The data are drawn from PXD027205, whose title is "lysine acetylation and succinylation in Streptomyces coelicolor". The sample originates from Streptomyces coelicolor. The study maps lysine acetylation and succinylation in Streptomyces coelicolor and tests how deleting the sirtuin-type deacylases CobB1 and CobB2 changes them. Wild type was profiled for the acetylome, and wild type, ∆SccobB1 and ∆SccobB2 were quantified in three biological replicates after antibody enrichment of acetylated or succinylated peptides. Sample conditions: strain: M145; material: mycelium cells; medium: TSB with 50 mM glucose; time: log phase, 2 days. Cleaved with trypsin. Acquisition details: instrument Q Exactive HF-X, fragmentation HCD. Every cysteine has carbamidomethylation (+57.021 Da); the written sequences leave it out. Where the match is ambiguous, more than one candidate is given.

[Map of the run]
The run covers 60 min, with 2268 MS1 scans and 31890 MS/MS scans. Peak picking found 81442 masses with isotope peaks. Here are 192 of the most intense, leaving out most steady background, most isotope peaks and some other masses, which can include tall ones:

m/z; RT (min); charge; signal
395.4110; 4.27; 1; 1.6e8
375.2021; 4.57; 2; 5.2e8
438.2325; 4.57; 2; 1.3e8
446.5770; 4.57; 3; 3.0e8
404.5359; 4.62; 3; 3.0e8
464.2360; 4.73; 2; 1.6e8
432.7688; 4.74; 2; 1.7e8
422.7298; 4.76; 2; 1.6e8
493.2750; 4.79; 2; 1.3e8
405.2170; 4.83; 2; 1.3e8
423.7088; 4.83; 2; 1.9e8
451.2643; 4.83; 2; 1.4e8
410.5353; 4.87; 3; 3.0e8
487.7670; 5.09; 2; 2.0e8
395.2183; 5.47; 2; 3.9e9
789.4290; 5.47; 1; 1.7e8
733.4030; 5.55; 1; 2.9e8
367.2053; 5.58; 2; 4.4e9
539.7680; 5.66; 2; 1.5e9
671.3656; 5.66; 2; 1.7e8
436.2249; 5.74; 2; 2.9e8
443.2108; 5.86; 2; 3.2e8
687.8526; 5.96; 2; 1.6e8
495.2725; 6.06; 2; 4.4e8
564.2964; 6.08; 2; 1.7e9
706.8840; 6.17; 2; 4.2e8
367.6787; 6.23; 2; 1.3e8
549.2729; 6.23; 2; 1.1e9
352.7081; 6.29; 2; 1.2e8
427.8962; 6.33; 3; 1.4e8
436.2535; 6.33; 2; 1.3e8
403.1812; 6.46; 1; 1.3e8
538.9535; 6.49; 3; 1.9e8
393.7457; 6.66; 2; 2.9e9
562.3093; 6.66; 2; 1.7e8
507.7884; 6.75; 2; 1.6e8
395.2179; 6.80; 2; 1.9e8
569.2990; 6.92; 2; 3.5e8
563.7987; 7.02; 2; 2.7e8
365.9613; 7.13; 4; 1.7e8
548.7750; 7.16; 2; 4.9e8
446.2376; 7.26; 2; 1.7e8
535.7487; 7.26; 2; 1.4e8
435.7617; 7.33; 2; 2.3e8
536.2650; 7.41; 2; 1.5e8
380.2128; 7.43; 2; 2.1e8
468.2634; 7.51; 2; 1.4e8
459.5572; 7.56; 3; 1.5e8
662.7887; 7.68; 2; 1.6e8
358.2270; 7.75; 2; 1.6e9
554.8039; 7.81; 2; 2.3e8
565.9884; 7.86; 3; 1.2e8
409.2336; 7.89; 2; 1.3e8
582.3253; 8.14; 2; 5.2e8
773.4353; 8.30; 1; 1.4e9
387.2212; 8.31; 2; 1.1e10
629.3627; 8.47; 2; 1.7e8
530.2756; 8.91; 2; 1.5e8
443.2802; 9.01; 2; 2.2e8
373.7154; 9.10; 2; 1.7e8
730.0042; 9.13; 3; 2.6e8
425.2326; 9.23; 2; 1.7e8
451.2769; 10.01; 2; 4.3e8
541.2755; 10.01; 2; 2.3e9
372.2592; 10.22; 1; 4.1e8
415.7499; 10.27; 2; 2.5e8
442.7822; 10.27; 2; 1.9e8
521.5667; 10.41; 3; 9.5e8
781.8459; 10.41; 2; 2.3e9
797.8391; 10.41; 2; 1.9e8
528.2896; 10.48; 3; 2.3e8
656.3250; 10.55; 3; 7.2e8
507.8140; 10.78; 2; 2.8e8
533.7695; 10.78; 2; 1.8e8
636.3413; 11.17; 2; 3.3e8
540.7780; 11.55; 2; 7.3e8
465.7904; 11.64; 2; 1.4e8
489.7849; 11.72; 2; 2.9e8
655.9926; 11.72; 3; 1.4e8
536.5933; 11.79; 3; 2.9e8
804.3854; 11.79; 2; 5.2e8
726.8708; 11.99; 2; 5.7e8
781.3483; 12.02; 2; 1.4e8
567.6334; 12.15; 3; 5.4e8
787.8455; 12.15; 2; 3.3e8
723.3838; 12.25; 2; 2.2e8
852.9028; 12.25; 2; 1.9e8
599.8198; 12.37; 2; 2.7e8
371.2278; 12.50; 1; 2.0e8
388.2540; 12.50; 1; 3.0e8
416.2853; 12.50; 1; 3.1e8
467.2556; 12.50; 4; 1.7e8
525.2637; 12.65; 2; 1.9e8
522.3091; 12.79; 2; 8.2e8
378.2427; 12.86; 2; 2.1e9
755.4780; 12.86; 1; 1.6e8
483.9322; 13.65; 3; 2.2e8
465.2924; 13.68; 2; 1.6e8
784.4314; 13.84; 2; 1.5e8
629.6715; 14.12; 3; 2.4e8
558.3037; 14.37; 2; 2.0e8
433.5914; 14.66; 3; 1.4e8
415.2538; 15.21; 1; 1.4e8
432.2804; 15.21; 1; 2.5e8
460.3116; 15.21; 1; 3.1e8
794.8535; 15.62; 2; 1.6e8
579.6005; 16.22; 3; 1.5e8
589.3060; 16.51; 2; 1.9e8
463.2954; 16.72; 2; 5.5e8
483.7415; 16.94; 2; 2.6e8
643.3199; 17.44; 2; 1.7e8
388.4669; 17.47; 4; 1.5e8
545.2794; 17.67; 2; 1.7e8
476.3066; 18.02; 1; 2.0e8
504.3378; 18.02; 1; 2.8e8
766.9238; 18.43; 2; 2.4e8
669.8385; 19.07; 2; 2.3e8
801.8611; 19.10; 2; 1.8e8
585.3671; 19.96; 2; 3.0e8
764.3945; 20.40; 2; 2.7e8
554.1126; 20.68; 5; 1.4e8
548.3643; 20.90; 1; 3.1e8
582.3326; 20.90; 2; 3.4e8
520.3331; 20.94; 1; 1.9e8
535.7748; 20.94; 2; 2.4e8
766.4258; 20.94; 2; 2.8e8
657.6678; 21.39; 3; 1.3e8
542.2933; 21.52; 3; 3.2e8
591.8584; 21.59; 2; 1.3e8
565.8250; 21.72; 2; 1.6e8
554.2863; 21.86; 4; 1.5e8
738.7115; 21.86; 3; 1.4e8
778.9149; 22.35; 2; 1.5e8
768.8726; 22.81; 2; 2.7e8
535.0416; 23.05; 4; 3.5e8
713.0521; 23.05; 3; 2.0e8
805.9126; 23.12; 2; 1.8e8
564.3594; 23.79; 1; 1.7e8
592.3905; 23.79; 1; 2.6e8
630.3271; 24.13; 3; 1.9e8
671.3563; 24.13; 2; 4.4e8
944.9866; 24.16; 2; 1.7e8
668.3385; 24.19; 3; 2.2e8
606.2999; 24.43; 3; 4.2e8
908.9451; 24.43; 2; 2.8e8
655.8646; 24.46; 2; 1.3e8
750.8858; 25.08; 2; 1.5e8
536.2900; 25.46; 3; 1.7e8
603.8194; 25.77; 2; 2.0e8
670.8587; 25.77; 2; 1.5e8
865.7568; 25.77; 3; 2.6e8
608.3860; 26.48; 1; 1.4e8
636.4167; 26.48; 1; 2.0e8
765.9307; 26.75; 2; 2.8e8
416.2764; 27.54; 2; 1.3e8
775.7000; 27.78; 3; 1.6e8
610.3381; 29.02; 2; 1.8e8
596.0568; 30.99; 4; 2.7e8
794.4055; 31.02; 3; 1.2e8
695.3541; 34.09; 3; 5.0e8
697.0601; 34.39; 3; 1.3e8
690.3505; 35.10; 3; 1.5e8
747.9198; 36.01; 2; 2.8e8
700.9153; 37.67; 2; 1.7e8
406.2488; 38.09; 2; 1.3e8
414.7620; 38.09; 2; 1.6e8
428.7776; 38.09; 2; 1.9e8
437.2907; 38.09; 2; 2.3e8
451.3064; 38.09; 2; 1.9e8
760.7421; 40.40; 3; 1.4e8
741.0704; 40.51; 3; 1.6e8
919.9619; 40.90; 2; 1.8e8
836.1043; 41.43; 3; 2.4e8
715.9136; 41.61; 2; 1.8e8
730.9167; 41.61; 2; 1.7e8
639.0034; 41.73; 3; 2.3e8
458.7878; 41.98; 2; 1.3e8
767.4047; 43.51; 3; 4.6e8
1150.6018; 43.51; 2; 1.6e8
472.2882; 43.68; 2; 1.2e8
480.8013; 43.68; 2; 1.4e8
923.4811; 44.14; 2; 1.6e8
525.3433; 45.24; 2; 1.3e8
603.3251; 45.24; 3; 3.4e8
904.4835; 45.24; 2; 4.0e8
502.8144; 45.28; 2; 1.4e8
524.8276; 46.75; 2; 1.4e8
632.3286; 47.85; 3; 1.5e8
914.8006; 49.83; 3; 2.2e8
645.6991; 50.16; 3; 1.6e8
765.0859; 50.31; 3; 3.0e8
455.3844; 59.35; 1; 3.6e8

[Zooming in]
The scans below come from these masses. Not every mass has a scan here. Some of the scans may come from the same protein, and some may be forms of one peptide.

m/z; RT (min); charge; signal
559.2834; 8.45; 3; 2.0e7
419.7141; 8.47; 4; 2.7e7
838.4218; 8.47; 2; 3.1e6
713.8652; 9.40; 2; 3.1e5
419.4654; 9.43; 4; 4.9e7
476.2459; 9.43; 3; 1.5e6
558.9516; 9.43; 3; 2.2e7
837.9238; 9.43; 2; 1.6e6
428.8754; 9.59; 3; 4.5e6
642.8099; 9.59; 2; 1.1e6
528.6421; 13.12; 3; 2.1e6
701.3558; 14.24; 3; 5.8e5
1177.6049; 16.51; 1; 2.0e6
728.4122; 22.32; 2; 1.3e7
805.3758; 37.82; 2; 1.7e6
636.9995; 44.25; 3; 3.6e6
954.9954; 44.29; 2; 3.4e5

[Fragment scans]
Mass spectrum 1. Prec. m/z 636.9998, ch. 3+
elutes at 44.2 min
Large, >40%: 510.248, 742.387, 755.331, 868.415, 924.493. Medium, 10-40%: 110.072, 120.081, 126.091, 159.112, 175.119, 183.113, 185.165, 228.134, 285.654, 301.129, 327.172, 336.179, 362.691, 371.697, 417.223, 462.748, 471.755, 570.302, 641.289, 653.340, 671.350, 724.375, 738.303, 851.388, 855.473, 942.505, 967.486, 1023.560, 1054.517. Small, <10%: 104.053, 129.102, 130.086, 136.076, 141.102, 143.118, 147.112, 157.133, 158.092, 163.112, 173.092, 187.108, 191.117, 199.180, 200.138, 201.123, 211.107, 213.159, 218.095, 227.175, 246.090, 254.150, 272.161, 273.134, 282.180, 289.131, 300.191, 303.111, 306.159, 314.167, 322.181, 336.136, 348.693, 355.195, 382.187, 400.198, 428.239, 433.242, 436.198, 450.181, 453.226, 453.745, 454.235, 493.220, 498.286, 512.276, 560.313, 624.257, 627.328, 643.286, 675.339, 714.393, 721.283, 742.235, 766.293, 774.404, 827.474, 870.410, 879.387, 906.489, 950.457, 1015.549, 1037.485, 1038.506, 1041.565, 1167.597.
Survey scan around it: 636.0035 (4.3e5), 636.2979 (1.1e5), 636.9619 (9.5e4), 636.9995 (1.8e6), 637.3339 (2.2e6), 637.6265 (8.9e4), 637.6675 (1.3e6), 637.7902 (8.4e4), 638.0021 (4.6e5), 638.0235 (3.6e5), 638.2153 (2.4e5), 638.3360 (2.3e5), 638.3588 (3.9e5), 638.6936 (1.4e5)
Ranking:
#1 HYVK(ac)TALSVLNMGFMR	almost certain, 99%
Fragment ions:
104.053 immonium M
110.072 immonium H
120.081 immonium F
126.091 immonium K(ac)-NH3
136.076 immonium Y
143.118 immonium K(ac)
158.092 y1-NH3
159.112 internal SV-CO
173.092 internal TA
175.119 y1
183.113 internal LS-H2O
185.165 internal VL-CO
187.108 internal SV
200.138 internal LN-CO
201.123 internal LS
213.159 internal VL
218.095 internal NM-CO
228.134 internal LN
246.090 internal NM
254.150 internal K(ac)T-H2O
272.161 internal K(ac)T
273.134 a2
282.180 internal LSV-H2O
285.654 b4²⁺
289.131 y2-NH3
300.191 internal LSV
301.129 b2
303.111 internal NMG
306.159 y2
327.172 b5-H2O²⁺
336.136 internal MGF
336.179 b5²⁺
362.691 b6-H2O²⁺
371.697 b6²⁺
382.187 b3-H2O
400.198 b3
428.239 b7²⁺
433.242 internal YVK(ac)
436.198 y3-NH3
450.181 internal NMGF
453.226 y3
462.748 b8-H2O²⁺
471.755 b8²⁺
493.220 y4-NH3
510.248 y4
570.302 b4
624.257 y5-NH3
641.289 y5
653.340 b5-H2O
671.350 b5
714.393 a6
724.375 b6-H2O
738.303 y6-NH3
742.387 b6
755.331 y6
827.474 a7
851.388 y7-NH3
855.473 b7
868.415 y7
924.493 b8-H2O
942.505 b8
950.457 y8-NH3
967.486 y8
1023.560 b9-H2O
1037.485 y9-NH3
1041.565 b9
1054.517 y9
1167.597 y10

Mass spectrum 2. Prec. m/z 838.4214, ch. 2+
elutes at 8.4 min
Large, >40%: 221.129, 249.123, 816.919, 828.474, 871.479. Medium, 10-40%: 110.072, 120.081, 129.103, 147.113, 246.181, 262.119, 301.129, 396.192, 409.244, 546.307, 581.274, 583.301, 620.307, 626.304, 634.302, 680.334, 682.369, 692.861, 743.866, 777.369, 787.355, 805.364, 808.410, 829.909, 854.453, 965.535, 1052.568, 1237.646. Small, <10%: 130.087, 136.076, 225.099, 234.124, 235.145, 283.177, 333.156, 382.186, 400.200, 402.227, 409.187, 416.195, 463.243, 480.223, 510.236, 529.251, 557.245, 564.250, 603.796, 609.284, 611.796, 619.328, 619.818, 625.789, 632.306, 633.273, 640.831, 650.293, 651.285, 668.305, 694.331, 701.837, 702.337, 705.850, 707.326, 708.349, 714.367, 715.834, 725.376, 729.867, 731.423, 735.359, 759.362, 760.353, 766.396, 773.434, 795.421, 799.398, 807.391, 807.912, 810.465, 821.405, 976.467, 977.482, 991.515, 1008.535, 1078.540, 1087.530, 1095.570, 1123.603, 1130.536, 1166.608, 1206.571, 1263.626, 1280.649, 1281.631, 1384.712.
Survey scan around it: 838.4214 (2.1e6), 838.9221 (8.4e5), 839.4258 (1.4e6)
Ranking:
#1 TFFNASHPGK(carb)HYVK	more likely than not, 80%
Fragment ions:
110.072 immonium H
120.081 immonium F
129.103 y1-H2O
130.087 y1-NH3
136.076 immonium Y
147.113 y1
221.129 a2
225.099 internal SH
234.124 internal FN-CO
246.181 y2
249.123 b2
262.119 internal FN
301.129 internal HY
333.156 internal FNA
396.192 b3
400.200 internal HYV
409.187 internal FFN
409.244 y3
463.243 internal HPGK(carb)
480.223 b9²⁺
510.236 b4
529.251 internal GK(carb)HY
546.307 y4
564.250 b5-NH3
581.274 b5
625.789 b11-NH3²⁺
626.304 internal PGK(carb)HY
634.302 b11²⁺
640.831 y11²⁺
650.293 b6-H2O
668.305 b6
705.850 y12-NH3²⁺
707.326 b12-NH3²⁺
714.367 y12²⁺
715.834 b12²⁺
725.376 internal PGK(carb)HYV
777.369 a7
787.355 b7-H2O
805.364 b7
829.909 precursor-NH3²⁺
854.453 y7-NH3
871.479 y7
991.515 y8-NH3
1008.535 y8
1078.540 y9-NH3
1095.570 y9
1130.536 b10
1166.608 y10
1263.626 y11-NH3
1280.649 y11

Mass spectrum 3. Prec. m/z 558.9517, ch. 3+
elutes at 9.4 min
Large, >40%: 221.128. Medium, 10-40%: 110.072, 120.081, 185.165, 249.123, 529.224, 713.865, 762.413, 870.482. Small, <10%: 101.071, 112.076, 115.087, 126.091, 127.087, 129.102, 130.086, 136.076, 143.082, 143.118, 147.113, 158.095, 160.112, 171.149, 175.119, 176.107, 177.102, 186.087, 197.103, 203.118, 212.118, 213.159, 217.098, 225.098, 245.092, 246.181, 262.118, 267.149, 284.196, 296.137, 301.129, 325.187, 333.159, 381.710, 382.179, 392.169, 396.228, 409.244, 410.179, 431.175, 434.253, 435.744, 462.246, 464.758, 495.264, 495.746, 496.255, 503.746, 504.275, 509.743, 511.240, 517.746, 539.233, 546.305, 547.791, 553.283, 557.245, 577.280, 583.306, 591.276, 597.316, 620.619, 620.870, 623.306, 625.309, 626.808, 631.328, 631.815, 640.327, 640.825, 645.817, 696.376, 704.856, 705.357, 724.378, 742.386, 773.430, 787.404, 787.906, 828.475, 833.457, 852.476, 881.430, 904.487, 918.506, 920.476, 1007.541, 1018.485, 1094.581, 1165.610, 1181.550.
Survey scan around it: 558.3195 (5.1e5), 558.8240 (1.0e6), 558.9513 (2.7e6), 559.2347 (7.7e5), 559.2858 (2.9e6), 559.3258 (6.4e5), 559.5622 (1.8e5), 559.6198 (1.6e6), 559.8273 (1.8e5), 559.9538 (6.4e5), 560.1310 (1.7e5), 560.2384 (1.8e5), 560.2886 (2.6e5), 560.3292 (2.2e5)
Ranking:
#1 TFFNASHPGK(ac)HYVK	almost certain, 99%
Fragment ions:
110.072 immonium H
120.081 immonium F
126.091 immonium K(ac)-NH3
129.102 y1-H2O
130.086 y1-NH3
136.076 immonium Y
143.118 immonium K(ac)
147.113 y1
186.087 internal NA
197.103 internal SH-CO
221.128 a2
225.098 internal SH
246.181 y2
249.123 b2
262.118 internal FN
296.137 internal ASH
301.129 internal HY
325.187 internal PGK(ac)
409.244 y3
410.179 internal NASH
435.744 y7²⁺
462.246 internal HPGK(ac)
504.275 y8²⁺
546.305 y4
547.791 y9²⁺
583.306 y10²⁺
625.309 internal PGK(ac)HY
631.328 y11-H2O²⁺
631.815 y11-NH3²⁺
640.327 y11²⁺
640.825 y11²⁺ 13C
704.856 y12-H2O²⁺
705.357 y12-NH3²⁺
713.865 y12²⁺
724.378 internal PGK(ac)HYV
773.430 y6
787.404 y13²⁺
787.906 y13²⁺ 13C
870.482 y7
1007.541 y8
1094.581 y9
1165.610 y10

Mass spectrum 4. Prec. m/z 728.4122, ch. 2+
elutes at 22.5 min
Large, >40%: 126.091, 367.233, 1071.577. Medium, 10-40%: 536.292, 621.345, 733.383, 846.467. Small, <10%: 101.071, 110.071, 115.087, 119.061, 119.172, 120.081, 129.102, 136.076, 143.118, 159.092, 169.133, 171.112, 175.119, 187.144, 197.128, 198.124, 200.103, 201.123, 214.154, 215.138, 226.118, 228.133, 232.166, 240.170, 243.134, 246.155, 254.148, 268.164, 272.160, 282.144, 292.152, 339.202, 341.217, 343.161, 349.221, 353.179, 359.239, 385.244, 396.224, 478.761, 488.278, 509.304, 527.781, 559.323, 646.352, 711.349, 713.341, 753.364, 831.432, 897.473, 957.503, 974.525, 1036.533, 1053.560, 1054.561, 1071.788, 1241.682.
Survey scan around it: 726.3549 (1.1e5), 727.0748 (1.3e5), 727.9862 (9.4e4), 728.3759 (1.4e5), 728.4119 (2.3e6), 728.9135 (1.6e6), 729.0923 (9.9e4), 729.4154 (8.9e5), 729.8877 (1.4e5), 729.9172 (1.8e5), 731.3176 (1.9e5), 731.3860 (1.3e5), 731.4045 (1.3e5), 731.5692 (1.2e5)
Ranking:
#1 LTK(ac)PQLSSAELAR	almost certain, 99%
Fragment ions:
101.071 immonium Q
126.091 immonium K(ac)-NH3
143.118 immonium K(ac)
175.119 y1
187.144 a2
197.128 b2-H2O
198.124 internal PQ-CO
201.123 internal LS
215.138 b2
226.118 internal PQ
240.170 internal K(ac)P-CO
243.134 internal EL
246.155 y2
254.148 internal TK(ac)-H2O
268.164 internal K(ac)P
272.160 internal TK(ac)
339.202 internal PQL
359.239 y3
367.233 b3-H2O
385.244 b3
396.224 internal K(ac)PQ
478.761 y9-H2O²⁺
488.278 y4
509.304 internal K(ac)PQL
527.781 y10-NH3²⁺
536.292 y10²⁺
559.323 y5
621.345 y11²⁺
646.352 y6
733.383 y7
846.467 y8
957.503 y9-NH3
974.525 y9
1053.560 y10-H2O
1054.561 y10-H2O 13C
1071.577 y10
1241.682 y11

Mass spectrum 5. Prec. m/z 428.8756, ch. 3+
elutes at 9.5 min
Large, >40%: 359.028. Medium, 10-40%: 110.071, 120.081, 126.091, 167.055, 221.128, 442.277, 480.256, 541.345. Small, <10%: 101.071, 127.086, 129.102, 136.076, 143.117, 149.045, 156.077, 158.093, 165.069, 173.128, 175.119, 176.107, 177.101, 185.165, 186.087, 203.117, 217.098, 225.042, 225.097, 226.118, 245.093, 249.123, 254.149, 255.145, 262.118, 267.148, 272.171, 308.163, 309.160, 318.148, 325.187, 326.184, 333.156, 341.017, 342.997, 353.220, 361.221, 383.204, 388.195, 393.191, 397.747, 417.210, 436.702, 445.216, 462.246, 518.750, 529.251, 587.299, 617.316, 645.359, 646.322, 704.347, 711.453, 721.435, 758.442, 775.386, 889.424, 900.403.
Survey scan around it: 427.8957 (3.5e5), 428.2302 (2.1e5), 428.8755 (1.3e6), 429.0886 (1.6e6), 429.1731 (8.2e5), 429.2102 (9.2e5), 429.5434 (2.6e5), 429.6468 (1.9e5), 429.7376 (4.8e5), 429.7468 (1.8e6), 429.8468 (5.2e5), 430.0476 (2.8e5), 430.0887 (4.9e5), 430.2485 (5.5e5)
Relative to scan 3, the neutral mass is about 390.23 Da lighter. Shared peaks include scan 3's b2. Moved by the same mass, divided by the ion's charge: scan 3's y4 to 156.077 (y1 here), y6 to 383.204 (y3 here), y7 to 480.256 (y4 here), y8 to 617.316 (y5 here), y8²⁺ to 309.160 (y5²⁺ here).
Ranking:
#1 TFFNASHPGK(ac)H	almost certain, 99%
Fragment ions:
110.071 immonium H
120.081 immonium F
126.091 immonium K(ac)-NH3
143.117 immonium K(ac)
156.077 y1
221.128 a2
249.123 b2
309.160 y5²⁺
325.187 internal PGK(ac)
326.184 y2
333.156 internal FNA
383.204 y3
388.195 y7²⁺
436.702 y8-NH3²⁺
445.216 y8²⁺
462.246 y4-H2O
480.256 y4
518.750 y9²⁺
617.316 y5
704.347 y6
775.386 y7
889.424 y8

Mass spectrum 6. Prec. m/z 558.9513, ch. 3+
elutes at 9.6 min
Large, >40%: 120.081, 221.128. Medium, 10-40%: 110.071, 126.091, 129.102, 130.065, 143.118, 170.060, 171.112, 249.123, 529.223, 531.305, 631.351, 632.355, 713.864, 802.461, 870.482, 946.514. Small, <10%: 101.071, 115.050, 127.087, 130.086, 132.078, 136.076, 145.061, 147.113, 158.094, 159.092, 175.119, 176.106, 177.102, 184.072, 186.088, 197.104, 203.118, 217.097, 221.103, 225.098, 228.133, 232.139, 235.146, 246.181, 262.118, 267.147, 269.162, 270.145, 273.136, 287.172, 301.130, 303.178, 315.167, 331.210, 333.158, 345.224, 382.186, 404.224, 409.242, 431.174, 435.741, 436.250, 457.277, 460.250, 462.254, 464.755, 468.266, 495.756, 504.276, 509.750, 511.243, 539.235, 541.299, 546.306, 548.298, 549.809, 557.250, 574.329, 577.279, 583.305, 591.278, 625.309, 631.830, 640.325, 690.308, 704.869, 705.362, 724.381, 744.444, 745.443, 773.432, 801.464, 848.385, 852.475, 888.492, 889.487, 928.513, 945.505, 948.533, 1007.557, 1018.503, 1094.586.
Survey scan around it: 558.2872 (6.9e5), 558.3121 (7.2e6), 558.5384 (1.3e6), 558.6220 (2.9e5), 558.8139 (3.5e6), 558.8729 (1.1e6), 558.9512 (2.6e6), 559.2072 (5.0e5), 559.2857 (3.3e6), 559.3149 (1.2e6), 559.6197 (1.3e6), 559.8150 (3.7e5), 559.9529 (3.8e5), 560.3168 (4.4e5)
Same precursor as scan 3 and at about the same time. Shared peaks include scan 3's y7, y7²⁺, y8, y8²⁺, y9, y10²⁺, y11²⁺ and y12²⁺.
Ranking:
#1 TFFNASHPGK(ac)HYVK	almost certain, 99%
Fragment ions:
110.071 immonium H
120.081 immonium F
126.091 immonium K(ac)-NH3
129.102 y1-H2O
130.086 y1-NH3
136.076 immonium Y
143.118 immonium K(ac)
147.113 y1
221.128 a2
246.181 y2
249.123 b2
333.158 internal FNA
409.242 y3
435.741 y7²⁺
495.756 y8-NH3²⁺
504.276 y8²⁺
546.306 y4
583.305 y10²⁺
625.309 internal PGK(ac)HY
631.830 y11-NH3²⁺
640.325 y11²⁺
704.869 y12-H2O²⁺
705.362 y12-NH3²⁺
713.864 y12²⁺
724.381 internal PGK(ac)HYV
773.432 y6
870.482 y7
1007.557 y8
1094.586 y9

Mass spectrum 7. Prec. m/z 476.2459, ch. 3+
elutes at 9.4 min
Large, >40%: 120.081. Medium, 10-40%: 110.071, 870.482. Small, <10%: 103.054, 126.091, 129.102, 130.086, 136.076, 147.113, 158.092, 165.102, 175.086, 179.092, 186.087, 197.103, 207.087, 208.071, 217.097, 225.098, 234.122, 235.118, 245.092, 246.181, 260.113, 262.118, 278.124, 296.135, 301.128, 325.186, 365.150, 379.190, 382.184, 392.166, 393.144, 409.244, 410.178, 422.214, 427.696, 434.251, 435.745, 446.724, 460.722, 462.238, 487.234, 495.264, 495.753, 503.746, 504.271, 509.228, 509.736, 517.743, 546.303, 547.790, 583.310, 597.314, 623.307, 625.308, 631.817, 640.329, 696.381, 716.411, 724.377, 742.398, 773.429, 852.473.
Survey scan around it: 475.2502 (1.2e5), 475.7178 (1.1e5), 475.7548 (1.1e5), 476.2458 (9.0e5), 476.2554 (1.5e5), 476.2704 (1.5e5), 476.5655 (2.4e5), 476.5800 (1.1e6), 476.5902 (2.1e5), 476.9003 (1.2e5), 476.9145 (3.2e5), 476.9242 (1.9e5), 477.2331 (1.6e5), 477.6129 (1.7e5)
Against scan 6, this peptide measures about 248.12 Da lighter. The two peak together, so the shorter may have broken off the longer in the ion source. Shared peaks include that scan's y3, y4, y6, y7, y7²⁺, y8²⁺, y10²⁺ and y11²⁺.
Ranking:
#1 FNASHPGK(ac)HYVK	almost certain, 99%
Fragment ions:
110.071 immonium H
120.081 immonium F
126.091 immonium K(ac)-NH3
129.102 y1-H2O
130.086 y1-NH3
136.076 immonium Y
147.113 y1
158.092 internal NA-CO
186.087 internal NA
197.103 internal SH-CO
207.087 internal SH-H2O
225.098 internal SH
234.122 a2
235.118 internal HP
245.092 b2-NH3
246.181 y2
262.118 b2
278.124 internal ASH-H2O
296.135 internal ASH
301.128 internal HY
325.186 internal PGK(ac)
409.244 y3
410.178 internal NASH
435.745 y7²⁺
504.271 y8²⁺
546.303 y4
547.790 y9²⁺
583.310 y10²⁺
625.308 internal PGK(ac)HY
640.329 y11²⁺
716.411 y5
724.377 internal PGK(ac)HYV
773.429 y6
870.482 y7

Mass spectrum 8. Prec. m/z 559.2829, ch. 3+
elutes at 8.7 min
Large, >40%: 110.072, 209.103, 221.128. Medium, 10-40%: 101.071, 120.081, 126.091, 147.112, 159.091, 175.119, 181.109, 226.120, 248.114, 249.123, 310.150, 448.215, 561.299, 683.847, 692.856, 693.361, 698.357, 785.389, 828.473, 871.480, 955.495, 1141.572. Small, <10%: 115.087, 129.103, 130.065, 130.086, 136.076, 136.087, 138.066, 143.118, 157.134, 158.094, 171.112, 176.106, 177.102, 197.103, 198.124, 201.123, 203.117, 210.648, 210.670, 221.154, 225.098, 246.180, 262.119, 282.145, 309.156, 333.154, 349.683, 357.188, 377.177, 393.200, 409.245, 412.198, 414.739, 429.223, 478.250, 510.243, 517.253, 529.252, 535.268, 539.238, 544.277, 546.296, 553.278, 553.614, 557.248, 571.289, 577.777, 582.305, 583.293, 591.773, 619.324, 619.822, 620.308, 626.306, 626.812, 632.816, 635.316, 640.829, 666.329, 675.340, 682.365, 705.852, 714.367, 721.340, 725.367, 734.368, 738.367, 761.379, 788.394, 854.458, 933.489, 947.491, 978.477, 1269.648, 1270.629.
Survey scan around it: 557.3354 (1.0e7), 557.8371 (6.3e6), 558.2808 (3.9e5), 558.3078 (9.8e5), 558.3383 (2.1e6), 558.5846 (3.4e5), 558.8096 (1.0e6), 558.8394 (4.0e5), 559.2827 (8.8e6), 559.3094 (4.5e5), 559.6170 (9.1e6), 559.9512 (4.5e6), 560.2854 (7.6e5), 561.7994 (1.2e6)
Ranking:
#1 TFFNASHPGK(carb)HYVK	about even, 50%
Fragment ions:
110.072 immonium H
120.081 immonium F
129.103 y1-H2O
130.086 y1-NH3
136.076 immonium Y
147.112 y1
221.128 a2
246.180 y2
249.123 b2
333.154 internal FNA
409.245 y3
510.243 b4
529.252 internal GK(carb)HY
546.296 y4
553.278 precursor-H2O³⁺
553.614 precursor-NH3³⁺
626.306 internal PGK(carb)HY
640.829 y11²⁺
705.852 y12-NH3²⁺
714.367 y12²⁺
854.458 y7-NH3
871.480 y7

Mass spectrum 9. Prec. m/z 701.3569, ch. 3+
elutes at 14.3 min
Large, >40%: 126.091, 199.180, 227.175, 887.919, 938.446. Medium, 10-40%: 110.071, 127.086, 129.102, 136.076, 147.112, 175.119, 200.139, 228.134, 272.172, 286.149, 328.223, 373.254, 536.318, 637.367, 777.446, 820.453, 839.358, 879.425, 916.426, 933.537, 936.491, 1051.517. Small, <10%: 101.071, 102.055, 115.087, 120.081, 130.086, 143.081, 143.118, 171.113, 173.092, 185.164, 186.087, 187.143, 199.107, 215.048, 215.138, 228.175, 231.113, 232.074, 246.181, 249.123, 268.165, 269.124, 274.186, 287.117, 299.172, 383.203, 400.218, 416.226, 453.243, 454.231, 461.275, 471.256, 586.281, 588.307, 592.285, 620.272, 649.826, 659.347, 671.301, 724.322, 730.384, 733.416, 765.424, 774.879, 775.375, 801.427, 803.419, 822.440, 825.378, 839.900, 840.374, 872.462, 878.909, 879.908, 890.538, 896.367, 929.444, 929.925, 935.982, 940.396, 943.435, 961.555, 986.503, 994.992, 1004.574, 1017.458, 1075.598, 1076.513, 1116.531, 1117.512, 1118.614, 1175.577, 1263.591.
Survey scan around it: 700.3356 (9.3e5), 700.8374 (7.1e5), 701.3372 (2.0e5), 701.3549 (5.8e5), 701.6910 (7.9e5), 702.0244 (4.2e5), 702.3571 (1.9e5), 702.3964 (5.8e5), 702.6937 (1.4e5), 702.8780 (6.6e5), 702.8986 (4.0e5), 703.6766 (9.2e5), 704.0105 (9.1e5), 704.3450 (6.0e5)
Ranking:
#1 LLTPEREPDDGGGQTYVVR	almost certain, 99%
Fragment ions:
101.071 immonium Q
102.055 immonium E
136.076 immonium Y
171.113 internal TP-CO
175.119 y1
186.087 internal GQ
187.143 internal LT-CO
199.107 internal TP
199.180 a2
215.138 internal LT
227.175 b2
274.186 y2
286.149 internal ER
328.223 b3
373.254 y3
383.203 internal PER
536.318 y4
592.285 y16³⁺
637.367 y5
724.322 internal PEREPD
765.424 y6
774.879 y14²⁺
775.375 y14²⁺ 13C
822.440 y7
878.909 y16-H2O²⁺
887.919 y16²⁺
929.444 y17-H2O²⁺
929.925 y17-NH3²⁺
936.491 y9
938.446 y17²⁺
994.992 y18²⁺
1051.517 y10
1263.591 y12

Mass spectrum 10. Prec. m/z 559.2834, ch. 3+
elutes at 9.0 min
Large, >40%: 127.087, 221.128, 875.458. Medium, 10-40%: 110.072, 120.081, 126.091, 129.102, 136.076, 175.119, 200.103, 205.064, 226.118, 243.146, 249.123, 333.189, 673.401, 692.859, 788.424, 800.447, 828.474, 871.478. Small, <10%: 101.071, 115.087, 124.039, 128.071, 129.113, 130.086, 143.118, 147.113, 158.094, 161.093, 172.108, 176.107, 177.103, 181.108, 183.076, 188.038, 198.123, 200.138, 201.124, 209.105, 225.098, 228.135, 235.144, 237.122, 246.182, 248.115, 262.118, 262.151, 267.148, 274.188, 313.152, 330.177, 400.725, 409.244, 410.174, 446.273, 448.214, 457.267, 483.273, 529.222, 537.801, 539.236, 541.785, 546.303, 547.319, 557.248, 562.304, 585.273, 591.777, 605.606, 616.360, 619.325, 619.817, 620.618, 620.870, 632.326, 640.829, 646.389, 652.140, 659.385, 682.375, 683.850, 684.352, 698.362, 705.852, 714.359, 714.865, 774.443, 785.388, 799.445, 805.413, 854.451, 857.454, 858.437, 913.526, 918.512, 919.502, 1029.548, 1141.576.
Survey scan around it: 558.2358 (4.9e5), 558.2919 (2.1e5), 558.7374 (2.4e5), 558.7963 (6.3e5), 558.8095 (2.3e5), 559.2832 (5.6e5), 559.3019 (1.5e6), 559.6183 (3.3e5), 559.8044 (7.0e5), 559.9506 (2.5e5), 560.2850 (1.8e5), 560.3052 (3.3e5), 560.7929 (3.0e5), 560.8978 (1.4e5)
Ranking: not identified

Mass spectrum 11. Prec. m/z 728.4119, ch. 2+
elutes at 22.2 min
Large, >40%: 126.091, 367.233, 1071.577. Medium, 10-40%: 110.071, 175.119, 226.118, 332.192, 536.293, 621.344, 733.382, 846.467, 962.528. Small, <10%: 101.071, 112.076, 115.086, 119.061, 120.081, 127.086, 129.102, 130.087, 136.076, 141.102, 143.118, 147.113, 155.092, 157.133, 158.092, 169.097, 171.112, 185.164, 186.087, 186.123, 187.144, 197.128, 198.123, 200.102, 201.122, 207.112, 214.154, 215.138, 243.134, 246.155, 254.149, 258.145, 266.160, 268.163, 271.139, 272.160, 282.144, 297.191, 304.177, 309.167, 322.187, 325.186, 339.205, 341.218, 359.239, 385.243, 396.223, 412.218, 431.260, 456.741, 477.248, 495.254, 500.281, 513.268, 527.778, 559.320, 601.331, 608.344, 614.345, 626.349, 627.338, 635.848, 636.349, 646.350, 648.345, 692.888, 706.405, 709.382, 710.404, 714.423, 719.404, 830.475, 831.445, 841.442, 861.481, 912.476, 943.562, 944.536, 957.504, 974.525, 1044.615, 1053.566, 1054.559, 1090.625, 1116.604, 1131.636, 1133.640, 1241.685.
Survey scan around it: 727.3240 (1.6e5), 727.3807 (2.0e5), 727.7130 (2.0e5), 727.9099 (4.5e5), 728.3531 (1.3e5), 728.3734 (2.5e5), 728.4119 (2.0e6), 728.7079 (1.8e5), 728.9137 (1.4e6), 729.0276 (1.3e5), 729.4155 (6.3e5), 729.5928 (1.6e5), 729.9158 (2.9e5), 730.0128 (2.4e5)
The same precursor as scan 4 and at about the same time. Recurring here: scan 4's y6, y7, y8, y9, y10, y10²⁺, y11 and y11²⁺.
Ranking:
#1 LTK(ac)PQLSSAELAR	almost certain, 99%
Fragment ions:
101.071 immonium Q
126.091 immonium K(ac)-NH3
143.118 immonium K(ac)
158.092 y1-NH3
175.119 y1
187.144 a2
197.128 b2-H2O
198.123 internal PQ-CO
201.122 internal LS
215.138 b2
226.118 internal PQ
243.134 internal EL
246.155 y2
254.149 internal TK(ac)-H2O
268.163 internal K(ac)P
272.160 internal TK(ac)
359.239 y3
367.233 b3-H2O
385.243 b3
396.223 internal K(ac)PQ
513.268 internal PQLSS
527.778 y10-NH3²⁺
536.293 y10²⁺
559.320 y5
621.344 y11²⁺
646.350 y6
706.405 b6-NH3
719.404 precursor-H2O²⁺
733.382 y7
846.467 y8
957.504 y9-NH3
974.525 y9
1053.566 y10-H2O
1054.559 y10-NH3
1071.577 y10
1241.685 y11

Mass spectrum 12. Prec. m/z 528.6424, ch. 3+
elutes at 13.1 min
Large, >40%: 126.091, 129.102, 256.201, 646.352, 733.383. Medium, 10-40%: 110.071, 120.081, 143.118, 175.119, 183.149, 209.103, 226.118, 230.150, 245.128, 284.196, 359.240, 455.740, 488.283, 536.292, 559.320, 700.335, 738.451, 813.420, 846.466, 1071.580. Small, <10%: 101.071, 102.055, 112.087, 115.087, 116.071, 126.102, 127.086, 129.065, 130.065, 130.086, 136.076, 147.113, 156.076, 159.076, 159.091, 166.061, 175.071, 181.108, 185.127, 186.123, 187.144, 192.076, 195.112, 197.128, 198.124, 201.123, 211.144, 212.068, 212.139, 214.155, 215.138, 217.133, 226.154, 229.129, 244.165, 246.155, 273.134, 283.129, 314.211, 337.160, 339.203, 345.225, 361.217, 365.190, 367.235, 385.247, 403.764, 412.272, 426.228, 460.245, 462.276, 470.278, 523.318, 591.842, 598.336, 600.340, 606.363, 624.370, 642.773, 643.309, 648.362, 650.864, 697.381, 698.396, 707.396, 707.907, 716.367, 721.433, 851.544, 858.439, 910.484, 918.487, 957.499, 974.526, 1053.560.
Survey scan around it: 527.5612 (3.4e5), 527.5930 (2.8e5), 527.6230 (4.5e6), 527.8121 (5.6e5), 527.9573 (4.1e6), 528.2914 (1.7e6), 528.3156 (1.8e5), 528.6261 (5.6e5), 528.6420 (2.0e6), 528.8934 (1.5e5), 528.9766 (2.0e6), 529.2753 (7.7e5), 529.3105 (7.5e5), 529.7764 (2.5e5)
Relative to scan 4, this peptide measures about 128.10 Da heavier. Shared peaks include that scan's y4, y5, y6, y7, y8, y9, y10 and y10²⁺.
Ranking:
#1 K(ac)LTKPQLSSAELAR	almost certain, 99%
Fragment ions:
101.071 immonium Q
102.055 immonium E
112.087 immonium R-NH3
126.091 immonium K(ac)-NH3
143.118 a1
159.076 internal SA
175.071 internal SS
175.119 y1
185.127 internal LA
187.144 internal LT-CO
197.128 internal LT-H2O
198.124 internal PQ-CO
201.123 internal LS
212.139 internal TK-H2O
215.138 internal LT
226.118 internal PQ
226.154 internal KP
229.129 y2-NH3
230.150 internal TK
246.155 y2
256.201 a2
284.196 b2
339.203 internal PQL
359.240 y3
361.217 b6-NH3²⁺
367.235 b3-H2O
385.247 b3
488.283 y4
536.292 y10²⁺
559.320 y5
600.340 y11²⁺
646.352 y6
650.864 y12²⁺
698.396 y13-H2O²⁺
733.383 y7
738.451 b6
846.466 y8
957.499 y9-NH3
974.526 y9
1053.560 y10-H2O
1071.580 y10

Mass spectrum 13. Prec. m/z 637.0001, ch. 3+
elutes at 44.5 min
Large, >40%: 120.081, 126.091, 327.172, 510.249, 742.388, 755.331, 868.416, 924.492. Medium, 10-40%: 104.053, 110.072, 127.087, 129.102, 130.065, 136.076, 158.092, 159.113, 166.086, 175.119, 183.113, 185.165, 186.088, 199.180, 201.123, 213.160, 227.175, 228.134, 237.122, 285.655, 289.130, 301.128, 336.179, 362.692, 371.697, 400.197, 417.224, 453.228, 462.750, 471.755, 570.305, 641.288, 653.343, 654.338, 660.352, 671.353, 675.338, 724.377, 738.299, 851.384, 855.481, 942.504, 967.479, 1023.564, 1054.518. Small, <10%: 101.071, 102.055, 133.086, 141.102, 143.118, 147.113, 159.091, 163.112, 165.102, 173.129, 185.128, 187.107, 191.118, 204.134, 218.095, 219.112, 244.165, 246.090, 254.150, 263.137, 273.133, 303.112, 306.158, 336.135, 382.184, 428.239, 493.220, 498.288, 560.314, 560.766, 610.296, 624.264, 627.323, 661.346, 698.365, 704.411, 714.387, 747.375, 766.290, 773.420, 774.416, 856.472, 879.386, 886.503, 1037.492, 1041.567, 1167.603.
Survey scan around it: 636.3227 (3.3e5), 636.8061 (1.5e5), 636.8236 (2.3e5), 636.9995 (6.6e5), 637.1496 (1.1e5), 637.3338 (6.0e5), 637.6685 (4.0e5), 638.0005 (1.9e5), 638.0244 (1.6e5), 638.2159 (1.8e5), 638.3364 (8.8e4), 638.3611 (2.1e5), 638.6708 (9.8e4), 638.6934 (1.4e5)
The same precursor as scan 1 and at about the same time. Recurring here: that scan's y3, y4, y5, y6, y7, y8, y9 and y10.
Ranking:
#1 HYVK(ac)TALSVLNMGFMR	almost certain, 99%
Fragment ions:
104.053 immonium M
110.072 immonium H
120.081 immonium F
126.091 immonium K(ac)-NH3
136.076 immonium Y
143.118 immonium K(ac)
158.092 y1-NH3
159.113 internal SV-CO
173.129 internal LS-CO
175.119 y1
183.113 internal LS-H2O
185.128 internal AL
185.165 internal VL-CO
187.107 internal SV
201.123 internal LS
213.160 internal VL
218.095 internal NM-CO
228.134 internal LN
246.090 internal NM
263.137 internal YV
273.133 a2
285.655 b4²⁺
289.130 y2-NH3
301.128 b2
303.112 internal NMG
306.158 y2
327.172 b5-H2O²⁺
336.135 internal MGF
336.179 b5²⁺
362.692 b6-H2O²⁺
371.697 b6²⁺
382.184 b3-H2O
400.197 b3
428.239 b7²⁺
453.228 y3
462.750 b8-H2O²⁺
471.755 b8²⁺
493.220 y4-NH3
510.249 y4
570.305 b4
624.264 y5-NH3
641.288 y5
653.343 b5-H2O
661.346 y12-H2O²⁺
671.353 b5
714.387 a6
724.377 b6-H2O
738.299 y6-NH3
742.388 b6
755.331 y6
851.384 y7-NH3
868.416 y7
924.492 b8-H2O
942.504 b8
967.479 y8
1023.564 b9-H2O
1037.492 y9-NH3
1041.567 b9
1054.518 y9
1167.603 y10

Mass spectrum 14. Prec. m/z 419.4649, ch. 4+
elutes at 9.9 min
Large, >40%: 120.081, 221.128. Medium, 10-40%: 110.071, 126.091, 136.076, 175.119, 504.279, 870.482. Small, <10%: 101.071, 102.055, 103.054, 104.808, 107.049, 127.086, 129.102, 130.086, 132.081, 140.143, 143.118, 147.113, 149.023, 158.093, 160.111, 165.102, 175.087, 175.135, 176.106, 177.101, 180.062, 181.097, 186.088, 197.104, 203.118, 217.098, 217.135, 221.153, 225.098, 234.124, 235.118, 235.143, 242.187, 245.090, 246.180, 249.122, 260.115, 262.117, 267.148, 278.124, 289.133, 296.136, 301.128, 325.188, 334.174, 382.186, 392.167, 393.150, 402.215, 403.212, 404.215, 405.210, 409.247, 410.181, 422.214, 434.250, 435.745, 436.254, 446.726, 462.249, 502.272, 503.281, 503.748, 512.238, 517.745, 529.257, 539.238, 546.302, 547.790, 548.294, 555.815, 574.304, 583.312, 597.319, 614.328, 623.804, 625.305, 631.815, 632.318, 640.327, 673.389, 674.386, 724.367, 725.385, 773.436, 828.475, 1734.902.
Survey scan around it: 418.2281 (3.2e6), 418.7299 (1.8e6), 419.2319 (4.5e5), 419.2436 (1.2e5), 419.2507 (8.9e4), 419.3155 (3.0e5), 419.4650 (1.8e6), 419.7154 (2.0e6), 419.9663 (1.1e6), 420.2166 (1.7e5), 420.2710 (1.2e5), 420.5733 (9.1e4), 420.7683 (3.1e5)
The same neutral mass as scan 6, in a different charge state and at about the same time. The peaks in common include scan 6's y3, y4, y6, y7, y7²⁺, y8²⁺, y10²⁺ and y11²⁺.
Ranking:
#1 TFFNASHPGK(ac)HYVK	almost certain, 99%
Fragment ions:
110.071 immonium H
120.081 immonium F
126.091 immonium K(ac)-NH3
129.102 y1-H2O
130.086 y1-NH3
136.076 immonium Y
143.118 immonium K(ac)
147.113 y1
158.093 internal NA-CO
186.088 internal NA
197.104 internal SH-CO
221.128 a2
225.098 internal SH
234.124 internal FN-CO
235.118 internal HP
246.180 y2
249.122 b2
262.117 internal FN
278.124 internal ASH-H2O
296.136 internal ASH
301.128 internal HY
325.188 internal PGK(ac)
409.247 y3
410.181 internal NASH
435.745 y7²⁺
462.249 internal HPGK(ac)
504.279 y8²⁺
546.302 y4
547.790 y9²⁺
548.294 y9²⁺ 13C
574.304 y10-H2O²⁺
583.312 y10²⁺
625.305 internal PGK(ac)HY
631.815 y11-NH3²⁺
632.318 y11-NH3²⁺ 13C
640.327 y11²⁺
773.436 y6
870.482 y7

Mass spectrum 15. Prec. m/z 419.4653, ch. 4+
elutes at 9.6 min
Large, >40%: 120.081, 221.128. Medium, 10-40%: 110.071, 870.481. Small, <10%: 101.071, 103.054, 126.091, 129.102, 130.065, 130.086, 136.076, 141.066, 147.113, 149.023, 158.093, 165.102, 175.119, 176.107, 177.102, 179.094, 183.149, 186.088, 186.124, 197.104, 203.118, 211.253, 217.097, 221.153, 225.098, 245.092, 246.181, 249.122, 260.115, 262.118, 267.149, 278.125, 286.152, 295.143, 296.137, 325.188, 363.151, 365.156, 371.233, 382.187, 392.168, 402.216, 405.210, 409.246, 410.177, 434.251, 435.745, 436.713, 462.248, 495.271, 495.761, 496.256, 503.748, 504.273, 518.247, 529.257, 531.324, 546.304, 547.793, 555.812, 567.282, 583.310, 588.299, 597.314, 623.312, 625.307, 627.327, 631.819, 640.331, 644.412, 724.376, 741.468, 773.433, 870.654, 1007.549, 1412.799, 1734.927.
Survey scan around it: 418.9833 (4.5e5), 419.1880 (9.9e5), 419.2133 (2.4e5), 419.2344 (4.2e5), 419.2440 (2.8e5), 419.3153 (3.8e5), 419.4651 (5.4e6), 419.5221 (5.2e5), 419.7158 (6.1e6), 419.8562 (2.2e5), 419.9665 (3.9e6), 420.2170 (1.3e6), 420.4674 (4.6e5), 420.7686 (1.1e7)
Same neutral mass as scan 6, at another charge and at about the same time. Recurring here: that scan's y4, y6, y7, y7²⁺, y8, y8²⁺, y10²⁺ and y11²⁺.
Ranking:
#1 TFFNASHPGK(ac)HYVK	almost certain, 99%
Fragment ions:
110.071 immonium H
120.081 immonium F
126.091 immonium K(ac)-NH3
129.102 y1-H2O
130.086 y1-NH3
136.076 immonium Y
147.113 y1
158.093 internal NA-CO
186.088 internal NA
197.104 internal SH-CO
221.128 a2
225.098 internal SH
246.181 y2
249.122 b2
262.118 internal FN
267.149 internal FF-CO
278.125 internal ASH-H2O
295.143 internal FF
296.137 internal ASH
325.188 internal PGK(ac)
409.246 y3
410.177 internal NASH
435.745 y7²⁺
462.248 internal HPGK(ac)
495.761 y8-NH3²⁺
504.273 y8²⁺
546.304 y4
547.793 y9²⁺
583.310 y10²⁺
625.307 internal PGK(ac)HY
631.819 y11-NH3²⁺
640.331 y11²⁺
724.376 internal PGK(ac)HYV
773.433 y6
870.481 y7
1007.549 y8

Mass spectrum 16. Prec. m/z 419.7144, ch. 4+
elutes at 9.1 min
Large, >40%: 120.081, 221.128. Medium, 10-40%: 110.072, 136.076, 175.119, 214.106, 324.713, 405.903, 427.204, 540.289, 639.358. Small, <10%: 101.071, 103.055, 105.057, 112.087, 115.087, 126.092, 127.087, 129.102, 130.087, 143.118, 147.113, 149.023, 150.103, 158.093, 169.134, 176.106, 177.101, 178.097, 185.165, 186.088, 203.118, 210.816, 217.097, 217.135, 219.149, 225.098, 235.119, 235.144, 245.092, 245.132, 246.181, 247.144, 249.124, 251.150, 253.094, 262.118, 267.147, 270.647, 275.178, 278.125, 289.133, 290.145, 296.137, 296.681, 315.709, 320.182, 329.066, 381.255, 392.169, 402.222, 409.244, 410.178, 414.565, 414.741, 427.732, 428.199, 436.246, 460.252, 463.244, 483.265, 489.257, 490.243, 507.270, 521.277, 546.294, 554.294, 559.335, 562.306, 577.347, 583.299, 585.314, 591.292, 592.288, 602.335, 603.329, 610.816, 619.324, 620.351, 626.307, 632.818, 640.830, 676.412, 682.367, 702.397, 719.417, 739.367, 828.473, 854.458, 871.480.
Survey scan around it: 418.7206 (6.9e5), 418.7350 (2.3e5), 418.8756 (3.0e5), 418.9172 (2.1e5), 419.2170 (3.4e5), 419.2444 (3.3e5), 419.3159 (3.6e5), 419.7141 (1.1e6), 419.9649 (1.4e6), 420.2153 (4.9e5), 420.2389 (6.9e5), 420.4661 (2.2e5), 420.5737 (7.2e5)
Ranking: unassigned

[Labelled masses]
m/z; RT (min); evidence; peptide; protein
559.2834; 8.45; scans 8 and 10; TFFNASHPGK(carb)HYVK (only a guess); desD, if the peptide is right
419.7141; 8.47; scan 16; unassigned; -
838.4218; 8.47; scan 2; TFFNASHPGK(carb)HYVK (uncertain); desD, if the peptide is right
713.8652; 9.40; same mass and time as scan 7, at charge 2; FNASHPGK(ac)HYVK; desD
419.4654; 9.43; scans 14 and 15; TFFNASHPGK(ac)HYVK; desD
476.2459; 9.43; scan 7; FNASHPGK(ac)HYVK; desD
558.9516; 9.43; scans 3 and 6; TFFNASHPGK(ac)HYVK; desD
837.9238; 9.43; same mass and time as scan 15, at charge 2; TFFNASHPGK(ac)HYVK; desD
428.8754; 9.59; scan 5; TFFNASHPGK(ac)H; desD
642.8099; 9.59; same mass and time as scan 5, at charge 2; TFFNASHPGK(ac)H; desD
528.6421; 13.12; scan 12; K(ac)LTKPQLSSAELAR; desD
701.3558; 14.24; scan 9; LLTPEREPDDGGGQTYVVR; desD
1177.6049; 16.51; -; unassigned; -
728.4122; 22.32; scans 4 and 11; LTK(ac)PQLSSAELAR; desD
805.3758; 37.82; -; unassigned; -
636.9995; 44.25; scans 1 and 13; HYVK(ac)TALSVLNMGFMR; desD
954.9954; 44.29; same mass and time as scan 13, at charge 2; HYVK(ac)TALSVLNMGFMR; desD

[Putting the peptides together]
- Scans 1, 3, 4, 5, 6, 7, 9, 11, 12, 13, 14 and 15: 7 peptides of Uncharacterized protein (desD, Q9L069). These scans cover residues 35-53, 128-141 and 281-306 of its 595 residues. Scans 2 and 8 may belong here too.